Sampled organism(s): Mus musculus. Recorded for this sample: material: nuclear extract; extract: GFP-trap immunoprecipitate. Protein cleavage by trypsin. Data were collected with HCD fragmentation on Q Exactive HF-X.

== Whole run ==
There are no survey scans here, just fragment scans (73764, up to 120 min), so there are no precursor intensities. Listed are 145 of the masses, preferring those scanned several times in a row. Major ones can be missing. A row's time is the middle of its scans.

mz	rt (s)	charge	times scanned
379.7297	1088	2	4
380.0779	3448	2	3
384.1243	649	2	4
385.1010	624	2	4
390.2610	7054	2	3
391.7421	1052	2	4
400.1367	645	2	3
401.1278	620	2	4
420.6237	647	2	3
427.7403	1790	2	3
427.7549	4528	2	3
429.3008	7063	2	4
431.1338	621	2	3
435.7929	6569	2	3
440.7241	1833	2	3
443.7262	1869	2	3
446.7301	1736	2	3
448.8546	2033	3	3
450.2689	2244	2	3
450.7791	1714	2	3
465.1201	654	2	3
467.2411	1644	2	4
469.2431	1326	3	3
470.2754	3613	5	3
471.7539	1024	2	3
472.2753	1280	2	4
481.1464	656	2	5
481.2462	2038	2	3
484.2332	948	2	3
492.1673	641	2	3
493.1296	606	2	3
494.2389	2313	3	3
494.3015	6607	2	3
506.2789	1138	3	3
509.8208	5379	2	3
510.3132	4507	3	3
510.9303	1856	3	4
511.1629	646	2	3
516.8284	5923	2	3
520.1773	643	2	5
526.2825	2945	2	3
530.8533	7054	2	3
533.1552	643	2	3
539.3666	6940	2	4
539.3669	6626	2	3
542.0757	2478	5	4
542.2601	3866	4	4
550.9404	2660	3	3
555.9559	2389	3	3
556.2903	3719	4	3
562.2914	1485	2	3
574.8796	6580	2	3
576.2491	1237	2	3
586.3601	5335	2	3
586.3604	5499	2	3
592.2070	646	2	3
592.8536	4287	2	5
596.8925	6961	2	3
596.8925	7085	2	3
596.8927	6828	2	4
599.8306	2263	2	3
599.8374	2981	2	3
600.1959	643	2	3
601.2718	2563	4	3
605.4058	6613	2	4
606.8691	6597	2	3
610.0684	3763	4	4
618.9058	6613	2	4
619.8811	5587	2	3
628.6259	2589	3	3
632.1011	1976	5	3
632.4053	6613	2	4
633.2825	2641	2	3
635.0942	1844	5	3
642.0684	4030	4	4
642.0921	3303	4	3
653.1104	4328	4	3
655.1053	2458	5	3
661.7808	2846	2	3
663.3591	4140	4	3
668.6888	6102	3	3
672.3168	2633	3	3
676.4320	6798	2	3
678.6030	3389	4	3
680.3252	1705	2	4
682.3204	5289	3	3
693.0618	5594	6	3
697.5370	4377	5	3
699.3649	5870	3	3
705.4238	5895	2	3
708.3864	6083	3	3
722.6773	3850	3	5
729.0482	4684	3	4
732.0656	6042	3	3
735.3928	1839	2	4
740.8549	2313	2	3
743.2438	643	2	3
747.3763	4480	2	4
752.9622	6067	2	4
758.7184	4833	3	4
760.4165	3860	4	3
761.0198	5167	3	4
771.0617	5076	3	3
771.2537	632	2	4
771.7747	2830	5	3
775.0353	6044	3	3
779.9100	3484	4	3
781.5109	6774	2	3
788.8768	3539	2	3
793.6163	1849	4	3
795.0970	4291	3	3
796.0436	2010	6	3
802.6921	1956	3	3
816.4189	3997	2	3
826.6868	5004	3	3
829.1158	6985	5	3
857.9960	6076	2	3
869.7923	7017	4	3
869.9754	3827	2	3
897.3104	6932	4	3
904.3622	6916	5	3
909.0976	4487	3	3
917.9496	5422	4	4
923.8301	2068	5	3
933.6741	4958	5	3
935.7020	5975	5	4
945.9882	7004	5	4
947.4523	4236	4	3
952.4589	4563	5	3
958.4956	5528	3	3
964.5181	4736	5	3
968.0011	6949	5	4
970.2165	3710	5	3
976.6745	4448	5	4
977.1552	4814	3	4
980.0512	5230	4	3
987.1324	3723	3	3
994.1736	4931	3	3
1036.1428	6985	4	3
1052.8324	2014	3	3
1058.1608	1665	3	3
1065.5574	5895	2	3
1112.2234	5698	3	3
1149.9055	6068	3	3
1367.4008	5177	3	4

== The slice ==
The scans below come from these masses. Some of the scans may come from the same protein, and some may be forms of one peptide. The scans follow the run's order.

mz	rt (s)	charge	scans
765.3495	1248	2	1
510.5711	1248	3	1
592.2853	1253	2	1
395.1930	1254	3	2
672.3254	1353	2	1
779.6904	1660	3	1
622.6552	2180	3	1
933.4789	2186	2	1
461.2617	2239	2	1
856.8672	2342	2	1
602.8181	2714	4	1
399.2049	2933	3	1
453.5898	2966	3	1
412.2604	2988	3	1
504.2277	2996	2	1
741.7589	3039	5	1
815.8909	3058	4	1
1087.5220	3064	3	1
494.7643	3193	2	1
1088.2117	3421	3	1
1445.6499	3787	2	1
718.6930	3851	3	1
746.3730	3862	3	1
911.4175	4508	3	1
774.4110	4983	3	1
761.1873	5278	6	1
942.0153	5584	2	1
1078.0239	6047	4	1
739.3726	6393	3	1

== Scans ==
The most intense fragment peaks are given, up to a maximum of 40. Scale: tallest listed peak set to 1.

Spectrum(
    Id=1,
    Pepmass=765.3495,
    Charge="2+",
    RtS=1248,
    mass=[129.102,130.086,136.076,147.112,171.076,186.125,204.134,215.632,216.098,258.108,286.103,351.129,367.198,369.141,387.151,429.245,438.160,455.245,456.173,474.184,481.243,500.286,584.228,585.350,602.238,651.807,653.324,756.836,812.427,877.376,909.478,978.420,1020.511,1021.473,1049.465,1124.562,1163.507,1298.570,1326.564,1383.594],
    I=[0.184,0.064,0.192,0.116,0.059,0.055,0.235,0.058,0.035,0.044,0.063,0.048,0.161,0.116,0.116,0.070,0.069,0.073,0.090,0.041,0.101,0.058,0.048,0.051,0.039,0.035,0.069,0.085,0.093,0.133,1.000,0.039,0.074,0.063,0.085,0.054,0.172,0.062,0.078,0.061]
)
Sequences that fit:
1. YREQANDTANYGK [0.99]
What each peak is:
m/z 147.112: y1
m/z 204.134: y2
m/z 367.198: y3
m/z 481.243: y4
m/z 653.324: y6
m/z 877.376: b7
m/z 978.420: b8
m/z 1049.465: b9
m/z 1163.507: b10
m/z 1326.564: b11
m/z 1383.594: b12
m/z 129.102: y1-18
m/z 130.086: y1-17
m/z 186.125: y2-18
m/z 1021.473: a9
m/z 1298.570: a11
m/z 756.836: precursor-17(2+)
m/z 136.076: immonium Y
Another precursor seems to contribute: ESSTSQPPSQAGPQK (2+, m/z 764.87): y4 429.245, y5 500.286, y8 812.427, y9 909.478, y11 1124.562

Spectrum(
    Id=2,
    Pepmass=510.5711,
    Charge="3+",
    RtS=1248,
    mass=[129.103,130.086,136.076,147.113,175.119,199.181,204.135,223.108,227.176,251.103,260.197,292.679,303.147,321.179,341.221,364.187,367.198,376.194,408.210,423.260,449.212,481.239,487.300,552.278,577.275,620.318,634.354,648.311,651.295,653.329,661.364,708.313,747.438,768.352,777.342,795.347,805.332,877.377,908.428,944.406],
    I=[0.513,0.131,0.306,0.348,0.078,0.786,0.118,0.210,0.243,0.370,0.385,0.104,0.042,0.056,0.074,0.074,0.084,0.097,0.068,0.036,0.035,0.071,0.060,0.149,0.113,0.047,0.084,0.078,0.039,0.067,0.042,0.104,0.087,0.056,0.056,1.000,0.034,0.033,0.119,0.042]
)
Same neutral mass as scan 1, at another charge and at about the same time. Shared peaks include that scan's b7, y1, y2, y3, y4 and y6.
Sequences that fit:
1. YREQANDTANYGK [0.99]
What each peak is:
m/z 147.113: y1
m/z 204.135: y2
m/z 367.198: y3
m/z 481.239: y4
m/z 552.278: y5
m/z 653.329: y6
m/z 768.352: y7
m/z 449.212: b3
m/z 577.275: b4
m/z 648.311: b5
m/z 877.377: b7
m/z 129.103: y1-18
m/z 130.086: y1-17
m/z 303.147: b2-17
m/z 620.318: a5
m/z 136.076: immonium Y

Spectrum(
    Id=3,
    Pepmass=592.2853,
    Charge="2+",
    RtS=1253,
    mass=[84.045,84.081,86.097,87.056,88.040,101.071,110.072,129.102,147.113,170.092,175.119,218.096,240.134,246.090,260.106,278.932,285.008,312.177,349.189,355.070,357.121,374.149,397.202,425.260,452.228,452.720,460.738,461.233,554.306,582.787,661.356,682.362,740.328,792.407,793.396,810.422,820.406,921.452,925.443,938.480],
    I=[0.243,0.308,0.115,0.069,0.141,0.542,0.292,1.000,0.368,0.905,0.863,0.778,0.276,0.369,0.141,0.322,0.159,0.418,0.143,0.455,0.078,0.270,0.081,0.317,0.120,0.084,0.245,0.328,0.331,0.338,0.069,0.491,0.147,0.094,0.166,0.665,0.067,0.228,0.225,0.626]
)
Sequences that fit:
1. NMQQQELHR [0.99]
What each peak is:
m/z 175.119: y1
m/z 312.177: y2
m/z 425.260: y3
m/z 554.306: y4
m/z 682.362: y5
m/z 810.422: y6
m/z 938.480: y7
m/z 246.090: b2
m/z 374.149: b3
m/z 792.407: y6-18
m/z 793.396: y6-17
m/z 397.202: y6-17(2+)
m/z 921.452: y7-17
m/z 460.738: y7-18(2+)
m/z 461.233: y7-17(2+)
m/z 357.121: b3-17
m/z 87.056: a1
m/z 218.096: a2
m/z 260.106: internal MQ
m/z 84.045: immonium E-18
m/z 86.097: immonium L/I
m/z 101.071: immonium Q
m/z 110.072: immonium H

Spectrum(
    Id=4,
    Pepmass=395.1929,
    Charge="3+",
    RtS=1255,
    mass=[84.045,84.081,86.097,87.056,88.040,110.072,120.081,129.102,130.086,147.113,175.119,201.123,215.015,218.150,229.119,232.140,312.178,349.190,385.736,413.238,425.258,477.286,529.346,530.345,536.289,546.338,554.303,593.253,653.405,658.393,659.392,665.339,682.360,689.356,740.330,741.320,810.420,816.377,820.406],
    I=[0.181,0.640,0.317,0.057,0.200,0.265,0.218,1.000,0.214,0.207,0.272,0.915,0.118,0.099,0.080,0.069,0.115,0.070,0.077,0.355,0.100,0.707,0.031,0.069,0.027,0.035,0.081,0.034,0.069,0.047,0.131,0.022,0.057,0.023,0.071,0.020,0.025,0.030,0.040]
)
The same neutral mass as scan 3, at another charge and at about the same time. Shared peaks include scan 3's y1, y2, y3, y4, y5 and y6.
Sequences that fit:
1. NMQQQELHR [0.99]
What each peak is:
m/z 175.119: y1
m/z 312.178: y2
m/z 425.258: y3
m/z 554.303: y4
m/z 682.360: y5
m/z 810.420: y6
m/z 536.289: y4-18
m/z 665.339: y5-17
m/z 87.056: a1
m/z 84.045: immonium E-18
m/z 86.097: immonium L/I
m/z 110.072: immonium H

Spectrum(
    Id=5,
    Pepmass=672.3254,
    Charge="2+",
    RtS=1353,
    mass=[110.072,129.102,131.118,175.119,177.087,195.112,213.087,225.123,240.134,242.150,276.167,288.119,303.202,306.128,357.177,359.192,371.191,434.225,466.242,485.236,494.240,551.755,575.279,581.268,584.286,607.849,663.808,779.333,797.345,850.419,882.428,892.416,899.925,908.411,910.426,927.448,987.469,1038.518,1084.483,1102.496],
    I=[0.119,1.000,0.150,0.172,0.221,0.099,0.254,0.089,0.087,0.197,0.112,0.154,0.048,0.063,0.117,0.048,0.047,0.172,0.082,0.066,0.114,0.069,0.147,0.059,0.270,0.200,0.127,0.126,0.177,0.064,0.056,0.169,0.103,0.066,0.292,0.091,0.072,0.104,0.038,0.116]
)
Sequences that fit:
1. IQDHSDTLKETG [0.99]
What each peak is:
m/z 177.087: y2
m/z 306.128: y3
m/z 434.225: y4
m/z 850.419: y8
m/z 987.469: y9
m/z 1102.496: y10
m/z 551.755: y10(2+)
m/z 242.150: b2
m/z 357.177: b3
m/z 494.240: b4
m/z 581.268: b5
m/z 797.345: b7
m/z 910.426: b8
m/z 1038.518: b9
m/z 584.286: b10(2+)
m/z 288.119: y3-18
m/z 485.236: y9-18(2+)
m/z 1084.483: y10-18
m/z 225.123: b2-17
m/z 779.333: b7-18
m/z 892.416: b8-18
m/z 575.279: b10-18(2+)
m/z 466.242: a4
m/z 882.428: a8
m/z 663.808: precursor-17(2+)
m/z 359.192: internal KET
m/z 110.072: immonium H

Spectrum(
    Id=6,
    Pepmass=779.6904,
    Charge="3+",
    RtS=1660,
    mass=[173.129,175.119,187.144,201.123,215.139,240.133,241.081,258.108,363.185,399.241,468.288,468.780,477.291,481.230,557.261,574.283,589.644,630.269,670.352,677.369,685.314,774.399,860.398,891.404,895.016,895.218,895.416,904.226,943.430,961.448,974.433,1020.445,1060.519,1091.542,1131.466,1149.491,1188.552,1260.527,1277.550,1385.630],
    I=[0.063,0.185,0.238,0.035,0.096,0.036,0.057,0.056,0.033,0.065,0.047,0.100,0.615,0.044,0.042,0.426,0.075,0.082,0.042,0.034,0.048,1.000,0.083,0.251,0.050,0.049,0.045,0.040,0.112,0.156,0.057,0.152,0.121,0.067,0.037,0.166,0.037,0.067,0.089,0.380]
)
Sequences that fit:
1. TIEKESGDTVQEETSEPNSEK [0.90]
What each peak is:
m/z 363.185: y3
m/z 574.283: y5
m/z 891.404: y8
m/z 1020.445: y9
m/z 1149.491: y10
m/z 1277.550: y11
m/z 215.139: b2
m/z 860.398: b8
m/z 961.448: b9
m/z 481.230: b9(2+)
m/z 1060.519: b10
m/z 557.261: y5-17
m/z 685.314: y6-18
m/z 1260.527: y11-17
m/z 630.269: y11-18(2+)
m/z 943.430: b9-18
m/z 187.144: a2
m/z 173.129: internal TV-28
m/z 201.123: internal TV
m/z 258.108: internal QE

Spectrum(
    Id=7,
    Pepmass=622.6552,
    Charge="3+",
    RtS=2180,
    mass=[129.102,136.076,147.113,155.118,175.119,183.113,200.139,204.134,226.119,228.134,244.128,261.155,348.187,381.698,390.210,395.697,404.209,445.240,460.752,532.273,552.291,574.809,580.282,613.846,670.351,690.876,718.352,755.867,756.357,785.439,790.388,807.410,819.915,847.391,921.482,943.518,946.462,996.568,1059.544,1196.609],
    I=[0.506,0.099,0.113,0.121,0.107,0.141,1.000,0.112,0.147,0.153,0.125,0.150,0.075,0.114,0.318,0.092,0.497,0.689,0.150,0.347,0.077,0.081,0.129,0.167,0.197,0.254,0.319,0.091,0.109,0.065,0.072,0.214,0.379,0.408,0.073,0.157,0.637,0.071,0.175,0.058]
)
Sequences that fit:
1. NIKENAHIVEWSPSGGK [0.99]
What each peak is:
m/z 147.113: y1
m/z 204.134: y2
m/z 261.155: y3
m/z 348.187: y4
m/z 445.240: y5
m/z 532.273: y6
m/z 718.352: y7
m/z 847.391: y8
m/z 946.462: y9
m/z 1059.544: y10
m/z 1196.609: y11
m/z 755.867: y14(2+)
m/z 819.915: y15(2+)
m/z 228.134: b2
m/z 670.351: b6
m/z 807.410: b7
m/z 404.209: b7(2+)
m/z 460.752: b8(2+)
m/z 574.809: b10(2+)
m/z 129.102: y1-18
m/z 244.128: y3-17
m/z 790.388: b7-17
m/z 395.697: b7-17(2+)
m/z 200.139: a2

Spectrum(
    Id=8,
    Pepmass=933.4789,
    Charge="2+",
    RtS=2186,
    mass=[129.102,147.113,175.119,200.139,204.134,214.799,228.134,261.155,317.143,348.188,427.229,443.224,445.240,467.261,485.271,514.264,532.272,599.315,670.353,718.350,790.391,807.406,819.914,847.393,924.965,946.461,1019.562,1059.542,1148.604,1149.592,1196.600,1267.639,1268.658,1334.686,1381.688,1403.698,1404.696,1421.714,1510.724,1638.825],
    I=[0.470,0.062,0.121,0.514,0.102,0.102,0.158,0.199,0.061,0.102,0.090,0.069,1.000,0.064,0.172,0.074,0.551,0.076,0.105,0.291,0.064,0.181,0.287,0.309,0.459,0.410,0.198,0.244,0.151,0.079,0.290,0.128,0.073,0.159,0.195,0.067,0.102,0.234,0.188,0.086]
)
The same neutral mass as scan 7, in a different charge state and at about the same time. Recurring here: scan 7's y5, y6, y7, y8, y9, y10, y11 and y15(2+).
Sequences that fit:
1. NIKENAHIVEWSPSGGK [0.99]
What each peak is:
m/z 147.113: y1
m/z 204.134: y2
m/z 261.155: y3
m/z 348.188: y4
m/z 445.240: y5
m/z 532.272: y6
m/z 718.350: y7
m/z 847.393: y8
m/z 946.461: y9
m/z 1059.542: y10
m/z 1196.600: y11
m/z 1267.639: y12
m/z 1381.688: y13
m/z 1510.724: y14
m/z 1638.825: y15
m/z 819.914: y15(2+)
m/z 228.134: b2
m/z 485.271: b4
m/z 599.315: b5
m/z 670.353: b6
m/z 807.406: b7
m/z 1019.562: b9
m/z 1148.604: b10
m/z 1334.686: b11
m/z 1421.714: b12
m/z 129.102: y1-18
m/z 427.229: y5-18
m/z 514.264: y6-18
m/z 467.261: b4-18
m/z 790.391: b7-17
m/z 1403.698: b12-18
m/z 1404.696: b12-17
m/z 200.139: a2
m/z 924.965: precursor-17(2+)
m/z 443.224: internal KENA

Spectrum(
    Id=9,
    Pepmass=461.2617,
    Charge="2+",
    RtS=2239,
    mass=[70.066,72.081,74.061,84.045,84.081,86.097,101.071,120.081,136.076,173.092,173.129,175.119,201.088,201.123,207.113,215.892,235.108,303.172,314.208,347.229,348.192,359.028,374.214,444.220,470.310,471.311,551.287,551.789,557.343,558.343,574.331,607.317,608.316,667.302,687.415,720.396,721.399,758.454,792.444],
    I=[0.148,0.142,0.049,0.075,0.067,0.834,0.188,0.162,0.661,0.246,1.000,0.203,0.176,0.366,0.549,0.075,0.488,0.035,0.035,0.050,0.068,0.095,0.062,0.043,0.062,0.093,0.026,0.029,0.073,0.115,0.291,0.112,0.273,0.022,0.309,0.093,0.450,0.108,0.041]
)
Sequences that fit:
1. YALISAQR [0.99]
What each peak is:
m/z 175.119: y1
m/z 374.214: y3
m/z 574.331: y5
m/z 687.415: y6
m/z 758.454: y7
m/z 235.108: b2
m/z 348.192: b3
m/z 444.220: y4-17
m/z 207.113: a2
m/z 173.129: internal IS-28
m/z 201.123: internal IS
m/z 314.208: internal LIS
m/z 84.045: immonium Q-17
m/z 86.097: immonium L/I
m/z 101.071: immonium Q
m/z 136.076: immonium Y

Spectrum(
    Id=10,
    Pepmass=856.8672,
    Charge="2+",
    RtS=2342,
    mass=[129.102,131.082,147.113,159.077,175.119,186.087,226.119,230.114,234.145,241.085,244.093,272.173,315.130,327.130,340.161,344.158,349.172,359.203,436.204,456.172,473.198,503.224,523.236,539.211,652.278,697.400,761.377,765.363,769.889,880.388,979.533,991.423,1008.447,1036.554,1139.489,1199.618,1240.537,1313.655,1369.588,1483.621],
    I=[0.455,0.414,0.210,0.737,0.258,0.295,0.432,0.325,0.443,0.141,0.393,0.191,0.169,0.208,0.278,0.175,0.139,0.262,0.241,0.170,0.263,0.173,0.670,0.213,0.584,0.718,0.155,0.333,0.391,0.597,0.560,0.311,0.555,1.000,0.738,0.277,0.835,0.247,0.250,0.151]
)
Sequences that fit:
1. SAANETMQDIESSDSK [0.99]
What each peak is:
m/z 147.113: y1
m/z 234.145: y2
m/z 349.172: y3
m/z 436.204: y4
m/z 523.236: y5
m/z 652.278: y6
m/z 765.363: y7
m/z 880.388: y8
m/z 1008.447: y9
m/z 1139.489: y10
m/z 1240.537: y11
m/z 1369.588: y12
m/z 1483.621: y13
m/z 159.077: b2
m/z 230.114: b3
m/z 344.158: b4
m/z 473.198: b5
m/z 129.102: y1-18
m/z 991.423: y9-17
m/z 327.130: b4-17
m/z 456.172: b5-17
m/z 131.082: a2
m/z 186.087: internal AN
m/z 244.093: internal NE
m/z 315.130: internal ANE
Another precursor seems to contribute: SSPQNYGPGQPLQSPR (2+, m/z 856.92): y1 175.119, y2 272.173, y3 359.203, y6 697.400, y9 979.533, y10 1036.554, y11 1199.618, y12 1313.655

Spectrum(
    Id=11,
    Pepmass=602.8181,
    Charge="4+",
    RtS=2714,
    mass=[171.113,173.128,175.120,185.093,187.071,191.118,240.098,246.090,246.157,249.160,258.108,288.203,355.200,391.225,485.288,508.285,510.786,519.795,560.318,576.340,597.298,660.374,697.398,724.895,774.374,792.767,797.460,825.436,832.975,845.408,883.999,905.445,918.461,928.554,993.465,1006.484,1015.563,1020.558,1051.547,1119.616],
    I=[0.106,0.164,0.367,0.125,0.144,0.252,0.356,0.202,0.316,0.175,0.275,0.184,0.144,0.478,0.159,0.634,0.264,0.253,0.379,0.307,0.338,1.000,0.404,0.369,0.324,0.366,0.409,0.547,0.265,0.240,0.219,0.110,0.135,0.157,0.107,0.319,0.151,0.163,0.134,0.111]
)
Sequences that fit:
1. AGEQQETASLELLKEPPRAANR [0.90]
What each peak is:
m/z 175.120: y1
m/z 391.225: y7(2+)
m/z 519.795: y9(2+)
m/z 576.340: y10(2+)
m/z 697.398: y12(2+)
m/z 797.460: y14(2+)
m/z 832.975: y15(2+)
m/z 258.108: b3
m/z 1020.558: y9-18
m/z 510.786: y9-18(2+)
m/z 240.098: b3-18
m/z 1051.547: b20-18(2+)
m/z 355.200: internal KEP

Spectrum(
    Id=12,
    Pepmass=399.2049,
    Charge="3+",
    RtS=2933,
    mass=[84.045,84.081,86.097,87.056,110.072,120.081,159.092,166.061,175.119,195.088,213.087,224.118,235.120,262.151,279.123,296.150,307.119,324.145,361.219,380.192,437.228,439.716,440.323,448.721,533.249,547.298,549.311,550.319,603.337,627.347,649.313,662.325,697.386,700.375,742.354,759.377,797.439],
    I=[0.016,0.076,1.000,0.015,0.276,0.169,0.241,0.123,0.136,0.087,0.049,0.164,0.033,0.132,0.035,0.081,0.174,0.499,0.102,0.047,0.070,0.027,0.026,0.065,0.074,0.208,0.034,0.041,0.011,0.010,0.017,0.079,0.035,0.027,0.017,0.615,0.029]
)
Sequences that fit:
1. IWHPDWVSR [0.99]
What each peak is:
m/z 175.119: y1
m/z 262.151: y2
m/z 361.219: y3
m/z 547.298: y4
m/z 662.325: y5
m/z 759.377: y6
m/z 380.192: y6(2+)
m/z 448.721: y7(2+)
m/z 437.228: b3
m/z 649.313: b5
m/z 742.354: y6-17
m/z 439.716: y7-18(2+)
m/z 533.249: y8-17(2+)
m/z 213.087: internal PD
m/z 235.120: internal HP
m/z 296.150: internal WH-28
m/z 324.145: internal WH
m/z 86.097: immonium L/I
m/z 110.072: immonium H
m/z 159.092: immonium W

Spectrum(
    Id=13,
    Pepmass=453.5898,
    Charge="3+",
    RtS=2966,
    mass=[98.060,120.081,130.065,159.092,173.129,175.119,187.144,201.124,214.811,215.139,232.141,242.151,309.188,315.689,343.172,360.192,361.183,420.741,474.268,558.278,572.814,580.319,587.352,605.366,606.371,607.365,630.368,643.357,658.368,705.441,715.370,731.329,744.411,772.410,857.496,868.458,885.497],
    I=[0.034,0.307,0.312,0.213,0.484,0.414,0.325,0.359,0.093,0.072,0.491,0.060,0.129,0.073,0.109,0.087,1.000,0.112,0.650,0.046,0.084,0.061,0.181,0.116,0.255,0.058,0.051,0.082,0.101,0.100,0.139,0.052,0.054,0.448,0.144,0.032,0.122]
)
Sequences that fit:
1. TLRTWNLIEGR [0.99]
What each peak is:
m/z 175.119: y1
m/z 232.141: y2
m/z 361.183: y3
m/z 474.268: y4
m/z 587.352: y5
m/z 572.814: y9(2+)
m/z 215.139: b2
m/z 658.368: b5
m/z 772.410: b6
m/z 885.497: b7
m/z 343.172: y3-18
m/z 187.144: a2
m/z 630.368: a5
m/z 744.411: a6
m/z 857.496: a7
m/z 558.278: internal RTWN
m/z 159.092: immonium W

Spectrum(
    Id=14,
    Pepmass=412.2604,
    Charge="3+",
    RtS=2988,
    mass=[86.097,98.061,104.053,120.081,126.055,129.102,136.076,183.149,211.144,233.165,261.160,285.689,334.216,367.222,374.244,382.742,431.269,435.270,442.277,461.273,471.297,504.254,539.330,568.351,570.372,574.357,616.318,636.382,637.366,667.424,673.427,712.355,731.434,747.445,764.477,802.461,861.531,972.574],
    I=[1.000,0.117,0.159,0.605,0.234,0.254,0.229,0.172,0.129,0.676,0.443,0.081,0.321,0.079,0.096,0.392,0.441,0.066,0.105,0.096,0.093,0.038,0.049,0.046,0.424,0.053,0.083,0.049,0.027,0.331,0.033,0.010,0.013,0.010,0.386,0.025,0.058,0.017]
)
Sequences that fit:
1. IFLPPPPGIRK [0.99]
What each peak is:
m/z 570.372: y5
m/z 285.689: y5(2+)
m/z 667.424: y6
m/z 334.216: y6(2+)
m/z 764.477: y7
m/z 382.742: y7(2+)
m/z 861.531: y8
m/z 431.269: y8(2+)
m/z 261.160: b2
m/z 374.244: b3
m/z 471.297: b4
m/z 568.351: b5
m/z 129.102: y1-18
m/z 747.445: y7-17
m/z 233.165: a2
m/z 183.149: internal LP-28
m/z 211.144: internal LP
m/z 86.097: immonium L/I
m/z 120.081: immonium F
Another precursor seems to contribute: MMGLEVLGEKK (3+, m/z 412.22): y4 461.273, y5 574.357, y6 673.427, y7 802.461, y9 972.574

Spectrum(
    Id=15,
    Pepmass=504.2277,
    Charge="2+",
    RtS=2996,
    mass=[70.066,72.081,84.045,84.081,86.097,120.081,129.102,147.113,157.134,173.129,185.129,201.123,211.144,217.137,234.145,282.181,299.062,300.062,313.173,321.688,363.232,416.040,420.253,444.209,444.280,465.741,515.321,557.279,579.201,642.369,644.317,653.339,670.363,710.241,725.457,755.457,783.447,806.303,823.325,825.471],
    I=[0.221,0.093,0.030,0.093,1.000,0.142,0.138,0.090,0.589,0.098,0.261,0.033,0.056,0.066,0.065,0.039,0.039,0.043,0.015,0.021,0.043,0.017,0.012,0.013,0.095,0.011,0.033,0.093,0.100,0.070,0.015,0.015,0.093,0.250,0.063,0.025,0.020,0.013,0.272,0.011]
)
Sequences that fit: no peptide assigned

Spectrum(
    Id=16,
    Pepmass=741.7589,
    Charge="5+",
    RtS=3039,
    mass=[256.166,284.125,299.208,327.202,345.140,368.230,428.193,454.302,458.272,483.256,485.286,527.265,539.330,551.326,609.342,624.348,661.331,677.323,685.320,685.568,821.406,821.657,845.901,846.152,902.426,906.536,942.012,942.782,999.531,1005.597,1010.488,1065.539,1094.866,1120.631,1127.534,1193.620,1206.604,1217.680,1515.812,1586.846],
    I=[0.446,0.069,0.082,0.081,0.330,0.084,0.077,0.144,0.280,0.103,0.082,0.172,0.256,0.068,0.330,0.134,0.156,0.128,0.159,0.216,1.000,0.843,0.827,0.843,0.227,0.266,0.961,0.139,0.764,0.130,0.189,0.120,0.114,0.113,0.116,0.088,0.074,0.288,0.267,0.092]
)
Sequences that fit: none found

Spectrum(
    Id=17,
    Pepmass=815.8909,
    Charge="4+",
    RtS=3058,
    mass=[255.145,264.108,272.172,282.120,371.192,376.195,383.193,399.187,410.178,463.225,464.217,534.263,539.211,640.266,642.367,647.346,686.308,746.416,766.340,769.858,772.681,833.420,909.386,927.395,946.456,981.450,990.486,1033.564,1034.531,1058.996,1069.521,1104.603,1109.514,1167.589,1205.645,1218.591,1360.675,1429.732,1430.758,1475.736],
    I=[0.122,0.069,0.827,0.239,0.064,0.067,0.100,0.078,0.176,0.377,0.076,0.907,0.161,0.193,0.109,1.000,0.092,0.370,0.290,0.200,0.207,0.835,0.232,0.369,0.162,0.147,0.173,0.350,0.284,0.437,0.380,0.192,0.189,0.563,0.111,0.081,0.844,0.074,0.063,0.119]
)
Sequences that fit:
1. SGHQETWTPVADFTHHSHTASLSVLASNSR [0.99]
What each peak is:
m/z 376.195: y3
m/z 463.225: y4
m/z 534.263: y5
m/z 647.346: y6
m/z 746.416: y7
m/z 1033.564: y10
m/z 1104.603: y11
m/z 1205.645: y12
m/z 1429.732: y14
m/z 1069.521: y20(2+)
m/z 1167.589: y22(2+)
m/z 282.120: b3
m/z 410.178: b4
m/z 640.266: b6
m/z 927.395: b8
m/z 264.108: b3-18
m/z 909.386: b8-18
m/z 383.193: internal PVAD

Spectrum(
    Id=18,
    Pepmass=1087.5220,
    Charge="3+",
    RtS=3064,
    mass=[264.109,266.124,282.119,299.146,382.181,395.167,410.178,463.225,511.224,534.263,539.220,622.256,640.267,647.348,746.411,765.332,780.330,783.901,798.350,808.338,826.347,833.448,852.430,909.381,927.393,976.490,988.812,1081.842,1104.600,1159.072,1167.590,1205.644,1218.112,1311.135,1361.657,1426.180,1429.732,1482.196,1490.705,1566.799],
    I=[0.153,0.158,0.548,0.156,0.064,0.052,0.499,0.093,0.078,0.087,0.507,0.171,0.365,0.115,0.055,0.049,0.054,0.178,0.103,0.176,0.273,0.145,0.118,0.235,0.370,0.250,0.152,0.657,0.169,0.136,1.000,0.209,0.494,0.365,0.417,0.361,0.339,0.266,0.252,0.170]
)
The same neutral mass as scan 17, at another charge and at about the same time. The peaks in common include scan 17's y4, y5, y6, y7, y11, y12, y14 and y22(2+).
Sequences that fit:
1. SGHQETWTPVADFTHHSHTASLSVLASNSR [0.99]
What each peak is:
m/z 463.225: y4
m/z 534.263: y5
m/z 647.348: y6
m/z 746.411: y7
m/z 833.448: y8
m/z 1104.600: y11
m/z 1205.644: y12
m/z 1429.732: y14
m/z 1566.799: y15
m/z 783.901: y15(2+)
m/z 852.430: y16(2+)
m/z 976.490: y18(2+)
m/z 1167.590: y22(2+)
m/z 1218.112: y23(2+)
m/z 1311.135: y24(2+)
m/z 1361.657: y25(2+)
m/z 1426.180: y26(2+)
m/z 282.119: b3
m/z 410.178: b4
m/z 539.220: b5
m/z 640.267: b6
m/z 826.347: b7
m/z 927.393: b8
m/z 1159.072: y22-17(2+)
m/z 264.109: b3-18
m/z 622.256: b6-18
m/z 808.338: b7-18
m/z 909.381: b8-18
m/z 382.181: a4
m/z 511.224: a5
m/z 798.350: a7
m/z 1081.842: precursor-17(3+)
m/z 266.124: internal HQ
m/z 395.167: internal HQE

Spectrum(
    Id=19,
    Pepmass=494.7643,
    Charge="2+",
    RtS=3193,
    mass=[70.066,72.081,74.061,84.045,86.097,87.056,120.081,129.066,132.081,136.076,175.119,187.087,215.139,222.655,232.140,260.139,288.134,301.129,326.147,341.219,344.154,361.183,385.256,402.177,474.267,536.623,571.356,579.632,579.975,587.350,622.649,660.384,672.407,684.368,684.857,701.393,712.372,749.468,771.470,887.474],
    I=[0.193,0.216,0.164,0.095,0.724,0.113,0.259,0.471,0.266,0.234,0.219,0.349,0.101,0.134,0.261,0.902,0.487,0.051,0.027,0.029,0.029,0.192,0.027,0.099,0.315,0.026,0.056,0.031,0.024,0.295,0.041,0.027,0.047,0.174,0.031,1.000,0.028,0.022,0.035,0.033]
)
Against scan 13, the neutral mass is about 370.23 Da lighter. The peaks in common include that scan's y1, y2, y3, y4 and y5. Shifted by that mass: that scan's b5 to 288.134 (b2 here), b6 to 402.177 (b3 here).
Sequences that fit:
1. TWNLIEGR [0.99]
What each peak is:
m/z 175.119: y1
m/z 232.140: y2
m/z 361.183: y3
m/z 474.267: y4
m/z 587.350: y5
m/z 701.393: y6
m/z 887.474: y7
m/z 288.134: b2
m/z 402.177: b3
m/z 344.154: y3-17
m/z 684.368: y6-17
m/z 74.061: a1
m/z 260.139: a2
m/z 301.129: internal WN
m/z 341.219: internal NLI
m/z 84.045: immonium E-18
m/z 86.097: immonium L/I
m/z 87.056: immonium N

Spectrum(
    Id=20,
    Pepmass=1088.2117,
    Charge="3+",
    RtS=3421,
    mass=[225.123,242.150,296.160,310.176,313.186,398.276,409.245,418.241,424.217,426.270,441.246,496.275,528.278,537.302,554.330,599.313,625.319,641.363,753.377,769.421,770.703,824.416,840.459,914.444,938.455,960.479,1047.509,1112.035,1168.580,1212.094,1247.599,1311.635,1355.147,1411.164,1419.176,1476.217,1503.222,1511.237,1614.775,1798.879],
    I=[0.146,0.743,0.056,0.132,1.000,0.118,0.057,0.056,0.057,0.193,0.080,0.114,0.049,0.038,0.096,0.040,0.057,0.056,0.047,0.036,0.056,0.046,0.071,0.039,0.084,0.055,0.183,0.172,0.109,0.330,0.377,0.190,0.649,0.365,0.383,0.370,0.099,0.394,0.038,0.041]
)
Sequences that fit:
1. LQALQSQASLESSSQRLPDGEVNAQESVYK [0.99]
What each peak is:
m/z 310.176: y2
m/z 409.245: y3
m/z 496.275: y4
m/z 625.319: y5
m/z 753.377: y6
m/z 824.416: y7
m/z 938.455: y8
m/z 960.479: y17(2+)
m/z 1047.509: y19(2+)
m/z 1112.035: y20(2+)
m/z 1168.580: y21(2+)
m/z 1212.094: y22(2+)
m/z 1247.599: y23(2+)
m/z 1311.635: y24(2+)
m/z 1355.147: y25(2+)
m/z 1419.176: y26(2+)
m/z 1511.237: y28(2+)
m/z 242.150: b2
m/z 313.186: b3
m/z 426.270: b4
m/z 554.330: b5
m/z 641.363: b6
m/z 769.421: b7
m/z 840.459: b8
m/z 225.123: b2-17
m/z 296.160: b3-17
m/z 537.302: b5-17
m/z 398.276: a4
m/z 441.246: internal QALQ

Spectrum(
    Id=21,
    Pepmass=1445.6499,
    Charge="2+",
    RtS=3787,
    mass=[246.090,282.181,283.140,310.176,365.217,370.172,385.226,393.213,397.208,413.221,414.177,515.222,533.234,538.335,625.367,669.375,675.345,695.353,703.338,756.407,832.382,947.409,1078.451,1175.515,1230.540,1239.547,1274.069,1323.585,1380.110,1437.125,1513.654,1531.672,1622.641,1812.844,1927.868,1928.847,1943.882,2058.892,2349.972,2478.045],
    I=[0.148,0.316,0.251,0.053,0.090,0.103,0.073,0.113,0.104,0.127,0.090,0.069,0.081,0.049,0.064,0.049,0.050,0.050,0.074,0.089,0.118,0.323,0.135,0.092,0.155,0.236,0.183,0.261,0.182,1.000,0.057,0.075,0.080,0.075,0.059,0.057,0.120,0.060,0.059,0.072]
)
Sequences that fit:
1. KWWMEADEPWQTLACCMEVAHAVR [0.60]
What each peak is:
m/z 1943.882: y17
m/z 2058.892: y18
m/z 832.382: b6
m/z 947.409: b7
m/z 1437.125: precursor-17(2+)

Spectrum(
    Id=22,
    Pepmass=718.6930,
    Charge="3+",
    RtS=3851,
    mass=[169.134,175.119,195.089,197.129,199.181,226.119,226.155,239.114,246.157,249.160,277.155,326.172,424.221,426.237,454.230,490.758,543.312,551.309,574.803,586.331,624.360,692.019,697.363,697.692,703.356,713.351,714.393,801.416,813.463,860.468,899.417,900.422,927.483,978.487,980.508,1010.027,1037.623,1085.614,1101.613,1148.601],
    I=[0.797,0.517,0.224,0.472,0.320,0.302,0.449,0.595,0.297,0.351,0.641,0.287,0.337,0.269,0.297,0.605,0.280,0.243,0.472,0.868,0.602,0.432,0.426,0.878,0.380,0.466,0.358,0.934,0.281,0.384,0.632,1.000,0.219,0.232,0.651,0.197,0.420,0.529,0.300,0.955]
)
Sequences that fit: unassigned

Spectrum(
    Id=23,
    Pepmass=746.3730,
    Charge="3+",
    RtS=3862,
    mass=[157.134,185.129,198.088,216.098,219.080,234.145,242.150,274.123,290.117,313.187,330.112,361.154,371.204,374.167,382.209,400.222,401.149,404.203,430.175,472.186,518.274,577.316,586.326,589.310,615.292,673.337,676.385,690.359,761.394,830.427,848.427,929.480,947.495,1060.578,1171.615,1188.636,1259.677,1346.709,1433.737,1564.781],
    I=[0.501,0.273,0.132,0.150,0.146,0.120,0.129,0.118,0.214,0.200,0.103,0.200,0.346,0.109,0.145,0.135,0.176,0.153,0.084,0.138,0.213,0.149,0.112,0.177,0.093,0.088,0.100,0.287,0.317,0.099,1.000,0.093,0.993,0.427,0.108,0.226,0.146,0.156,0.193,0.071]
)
Sequences that fit:
1. ALQSMAAMSSAQIVSATAFHSK [0.99]
What each peak is:
m/z 234.145: y2
m/z 371.204: y3
m/z 518.274: y4
m/z 589.310: y5
m/z 690.359: y6
m/z 761.394: y7
m/z 848.427: y8
m/z 947.495: y9
m/z 1060.578: y10
m/z 1188.636: y11
m/z 1259.677: y12
m/z 1346.709: y13
m/z 1433.737: y14
m/z 1564.781: y15
m/z 185.129: b2
m/z 313.187: b3
m/z 400.222: b4
m/z 673.337: b7
m/z 929.480: y9-18
m/z 1171.615: y11-17
m/z 382.209: b4-18
m/z 157.134: a2
m/z 198.088: internal QS-18
m/z 216.098: internal QS
m/z 219.080: internal SM
m/z 242.150: internal LQ
m/z 274.123: internal MAA
m/z 290.117: internal SMA
m/z 361.154: internal SMAA
m/z 374.167: internal SSAQ

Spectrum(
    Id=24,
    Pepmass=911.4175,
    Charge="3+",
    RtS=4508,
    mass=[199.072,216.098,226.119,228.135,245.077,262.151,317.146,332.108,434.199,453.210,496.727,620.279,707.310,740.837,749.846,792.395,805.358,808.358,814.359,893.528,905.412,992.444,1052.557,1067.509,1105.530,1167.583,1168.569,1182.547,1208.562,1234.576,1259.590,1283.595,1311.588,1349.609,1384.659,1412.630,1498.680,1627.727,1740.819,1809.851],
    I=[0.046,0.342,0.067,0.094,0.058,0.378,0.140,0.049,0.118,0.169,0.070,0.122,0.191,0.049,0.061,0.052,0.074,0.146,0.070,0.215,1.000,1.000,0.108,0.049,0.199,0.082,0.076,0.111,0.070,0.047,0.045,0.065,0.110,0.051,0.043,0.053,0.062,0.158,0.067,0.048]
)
Sequences that fit:
1. SQTPQLHFLDTDDEISPTSWGDSR [0.99]
What each peak is:
m/z 262.151: y2
m/z 434.199: y4
m/z 620.279: y5
m/z 707.310: y6
m/z 808.358: y7
m/z 905.412: y8
m/z 453.210: y8(2+)
m/z 992.444: y9
m/z 496.727: y9(2+)
m/z 1105.530: y10
m/z 1234.576: y11
m/z 1349.609: y12
m/z 1208.562: y21(2+)
m/z 216.098: b2
m/z 317.146: b3
m/z 792.395: b7
m/z 1052.557: b9
m/z 1167.583: b10
m/z 1498.680: b13
m/z 749.846: b13(2+)
m/z 1627.727: b14
m/z 814.359: b14(2+)
m/z 1740.819: b15
m/z 199.072: b2-17
m/z 740.837: b13-18(2+)
m/z 805.358: b14-18(2+)
m/z 226.119: internal PQ
m/z 245.077: internal DE
m/z 332.108: internal DTD

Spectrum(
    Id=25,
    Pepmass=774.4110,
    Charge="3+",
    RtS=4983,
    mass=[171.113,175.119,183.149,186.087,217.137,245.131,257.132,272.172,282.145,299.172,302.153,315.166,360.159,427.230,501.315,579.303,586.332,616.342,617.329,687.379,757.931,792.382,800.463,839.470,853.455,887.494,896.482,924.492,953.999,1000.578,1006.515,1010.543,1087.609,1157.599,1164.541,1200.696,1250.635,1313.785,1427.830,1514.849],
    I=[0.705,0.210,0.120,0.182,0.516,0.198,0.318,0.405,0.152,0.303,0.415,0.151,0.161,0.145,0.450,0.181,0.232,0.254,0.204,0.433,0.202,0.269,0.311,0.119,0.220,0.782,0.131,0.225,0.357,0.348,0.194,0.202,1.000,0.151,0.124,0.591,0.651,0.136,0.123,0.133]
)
Sequences that fit:
1. AVMLDNYSNLLSLSLADTKPR [0.99]
What each peak is:
m/z 175.119: y1
m/z 272.172: y2
m/z 501.315: y4
m/z 616.342: y5
m/z 687.379: y6
m/z 800.463: y7
m/z 887.494: y8
m/z 1000.578: y9
m/z 1087.609: y10
m/z 1200.696: y11
m/z 1313.785: y12
m/z 1427.830: y13
m/z 1514.849: y14
m/z 757.931: y14(2+)
m/z 839.470: y15(2+)
m/z 896.482: y16(2+)
m/z 953.999: y17(2+)
m/z 1010.543: y18(2+)
m/z 171.113: b2
m/z 302.153: b3
m/z 217.137: internal ML-28
m/z 245.131: internal ML
m/z 315.166: internal SNL
m/z 360.159: internal MLD
Another precursor seems to contribute: QGLPFTIFQGGMPR (2+, m/z 774.90): b2 186.087, b3 299.172, y7 792.382, y9 1006.515, y11 1250.635

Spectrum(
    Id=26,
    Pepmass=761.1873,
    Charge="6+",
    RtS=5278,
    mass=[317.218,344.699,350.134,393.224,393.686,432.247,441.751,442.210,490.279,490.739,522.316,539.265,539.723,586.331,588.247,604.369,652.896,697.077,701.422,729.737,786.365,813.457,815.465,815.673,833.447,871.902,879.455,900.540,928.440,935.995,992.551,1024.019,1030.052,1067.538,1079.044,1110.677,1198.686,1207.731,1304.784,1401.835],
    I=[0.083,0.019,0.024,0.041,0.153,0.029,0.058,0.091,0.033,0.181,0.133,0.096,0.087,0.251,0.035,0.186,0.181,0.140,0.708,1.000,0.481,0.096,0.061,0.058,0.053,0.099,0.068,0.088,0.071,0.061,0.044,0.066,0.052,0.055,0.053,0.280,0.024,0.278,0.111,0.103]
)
Sequences that fit: not identified

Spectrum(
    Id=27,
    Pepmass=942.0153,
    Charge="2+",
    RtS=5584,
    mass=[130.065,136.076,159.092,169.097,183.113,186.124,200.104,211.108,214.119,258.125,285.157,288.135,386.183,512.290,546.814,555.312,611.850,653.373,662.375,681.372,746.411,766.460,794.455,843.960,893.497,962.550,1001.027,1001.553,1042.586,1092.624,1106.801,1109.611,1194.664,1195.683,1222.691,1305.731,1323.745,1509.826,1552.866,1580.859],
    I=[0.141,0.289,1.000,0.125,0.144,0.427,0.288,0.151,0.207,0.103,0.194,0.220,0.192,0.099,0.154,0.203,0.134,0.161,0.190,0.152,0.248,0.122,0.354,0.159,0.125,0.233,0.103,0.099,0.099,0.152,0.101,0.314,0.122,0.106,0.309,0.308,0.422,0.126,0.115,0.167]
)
Sequences that fit:
1. NVPVRDIPAFLTWAQVG [0.99]
What each peak is:
m/z 214.119: b2
m/z 681.372: b6
m/z 794.455: b7
m/z 962.550: b9
m/z 1109.611: b10
m/z 555.312: b10(2+)
m/z 1222.691: b11
m/z 611.850: b11(2+)
m/z 1323.745: b12
m/z 662.375: b12(2+)
m/z 1509.826: b13
m/z 1580.859: b14
m/z 285.157: y3-18
m/z 1305.731: b12-18
m/z 653.373: b12-18(2+)
m/z 746.411: b13-18(2+)
m/z 186.124: a2
m/z 766.460: a7
m/z 1552.866: a14
m/z 169.097: internal PA
m/z 200.104: internal AQ
m/z 258.125: internal WA
m/z 288.135: internal TW
m/z 386.183: internal WAQ
m/z 159.092: immonium W

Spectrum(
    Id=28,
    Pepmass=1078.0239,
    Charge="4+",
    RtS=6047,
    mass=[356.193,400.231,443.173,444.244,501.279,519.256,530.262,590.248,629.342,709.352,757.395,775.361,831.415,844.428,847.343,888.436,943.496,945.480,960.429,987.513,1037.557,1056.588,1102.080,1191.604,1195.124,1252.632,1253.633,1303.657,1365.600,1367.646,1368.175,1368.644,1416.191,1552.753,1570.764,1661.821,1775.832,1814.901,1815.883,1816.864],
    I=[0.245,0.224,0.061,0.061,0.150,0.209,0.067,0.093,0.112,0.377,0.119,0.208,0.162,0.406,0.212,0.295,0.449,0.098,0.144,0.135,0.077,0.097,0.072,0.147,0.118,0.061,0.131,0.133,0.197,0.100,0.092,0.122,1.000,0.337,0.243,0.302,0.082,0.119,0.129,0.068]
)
Sequences that fit:
1. VQQYPFTEDQEIPETDWEVYLRETANAIVSQQTPQR [0.90]
What each peak is:
m/z 400.231: y3
m/z 501.279: y4
m/z 629.342: y5
m/z 757.395: y6
m/z 844.428: y7
m/z 943.496: y8
m/z 1056.588: y9
m/z 1037.557: y18(2+)
m/z 1102.080: y19(2+)
m/z 1195.124: y20(2+)
m/z 1252.632: y21(2+)
m/z 1416.191: y24(2+)
m/z 356.193: b3
m/z 519.256: b4
m/z 1365.600: b11
m/z 590.248: internal PFTED
Another precursor seems to contribute: TTQLIEMLHADMSVPFPEGFVIANDVDNK (3+, m/z 1077.86): b4 444.244, y7 775.361, y9 987.513, y11 1191.604, b14 1570.764, y15 1661.821

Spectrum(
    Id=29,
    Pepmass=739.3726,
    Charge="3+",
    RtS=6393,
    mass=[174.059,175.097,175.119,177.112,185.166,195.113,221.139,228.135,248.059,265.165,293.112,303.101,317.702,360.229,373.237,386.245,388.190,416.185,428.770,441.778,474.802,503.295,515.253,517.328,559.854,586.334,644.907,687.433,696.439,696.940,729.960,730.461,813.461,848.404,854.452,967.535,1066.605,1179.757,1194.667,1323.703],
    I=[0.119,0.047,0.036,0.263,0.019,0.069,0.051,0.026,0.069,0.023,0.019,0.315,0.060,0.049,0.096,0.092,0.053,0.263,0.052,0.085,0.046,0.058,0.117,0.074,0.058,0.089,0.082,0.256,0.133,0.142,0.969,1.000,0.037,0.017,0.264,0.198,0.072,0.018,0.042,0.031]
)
Sequences that fit:
1. (ac)-MELVAGSYEQVLFGFTVQR [0.99]
What each peak is:
m/z 175.119: y1
m/z 503.295: y4
m/z 854.452: y7
m/z 967.535: y8
m/z 1066.605: y9
m/z 1194.667: y10
m/z 1323.703: y11
m/z 174.059: b1
m/z 303.101: b2
m/z 416.185: b3
m/z 515.253: b4
m/z 388.190: a3
m/z 228.135: internal VAG
m/z 360.229: internal VLF

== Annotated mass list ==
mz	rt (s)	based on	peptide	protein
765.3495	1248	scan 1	YREQANDTANYGK	Smg6
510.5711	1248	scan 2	YREQANDTANYGK	Smg6
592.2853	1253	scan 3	NMQQQELHR	Smg6
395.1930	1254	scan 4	NMQQQELHR	Smg6
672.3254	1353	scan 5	IQDHSDTLKETG	Dhx40
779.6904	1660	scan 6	TIEKESGDTVQEETSEPNSEK	Pak1ip1
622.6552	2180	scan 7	NIKENAHIVEWSPSGGK	Pak1ip1
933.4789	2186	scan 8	NIKENAHIVEWSPSGGK	Pak1ip1
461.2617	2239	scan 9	YALISAQR	Smg6
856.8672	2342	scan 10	SAANETMQDIESSDSK	Qser1
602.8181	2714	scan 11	AGEQQETASLELLKEPPRAANR	Numa1
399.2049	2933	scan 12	IWHPDWVSR	Znf568
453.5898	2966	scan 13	TLRTWNLIEGR	Pak1ip1
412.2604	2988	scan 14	IFLPPPPGIRK	Dhx40
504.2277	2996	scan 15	unknown	-
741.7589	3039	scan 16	unknown	-
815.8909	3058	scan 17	SGHQETWTPVADFTHHSHTASLSVLASNSR	Pak1ip1
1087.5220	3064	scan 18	SGHQETWTPVADFTHHSHTASLSVLASNSR	Pak1ip1
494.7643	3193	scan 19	TWNLIEGR	Pak1ip1
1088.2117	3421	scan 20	LQALQSQASLESSSQRLPDGEVNAQESVYK	Qser1
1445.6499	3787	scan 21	KWWMEADEPWQTLACCMEVAHAVR (uncertain)	Polrmt, if the peptide is right
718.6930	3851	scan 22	unknown	-
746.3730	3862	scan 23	ALQSMAAMSSAQIVSATAFHSK	Tead4
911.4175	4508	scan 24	SQTPQLHFLDTDDEISPTSWGDSR	Smg6
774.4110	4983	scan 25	AVMLDNYSNLLSLSLADTKPR	Znf568
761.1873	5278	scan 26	unknown	-
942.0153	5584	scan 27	NVPVRDIPAFLTWAQVG	Smg6
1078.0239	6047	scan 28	VQQYPFTEDQEIPETDWEVYLRETANAIVSQQTPQR	Rfc3
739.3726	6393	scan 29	(ac)-MELVAGSYEQVLFGFTVQR	Pak1ip1

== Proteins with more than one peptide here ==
- Scans 1, 2, 3, 4, 9, 24 and 27: 5 peptides of Telomerase-binding protein EST1A (Smg6, P61406). These scans cover residues 468-491, 574-582, 719-726, 737-749 and 1402-1418 of its 1418 residues.
- Scans 5 and 14: 2 peptides of Probable ATP-dependent RNA helicase DHX40 (Dhx40, Q6PE54). These scans cover residues 330-340 and 768-779 of its 779 residues.
- Scans 6, 7, 8, 13, 17, 18, 19 and 29: 6 peptides of p21-activated protein kinase-interacting protein 1 (Pak1ip1, Q9DCE5). These scans cover residues 1-19, 24-53, 146-156, 162-178 and 326-346 of its 382 residues.
- Scans 10 and 20: 2 peptides of Glutamine and serine-rich protein 1 (Qser1, A0A338P6K9). These scans cover residues 624-653 and 926-941 of its 1788 residues.
- Scans 12 and 25: 2 peptides of Zinc finger protein 568 (Znf568, E9PYI1). These scans cover residues 151-171 and 192-200 of its 671 residues.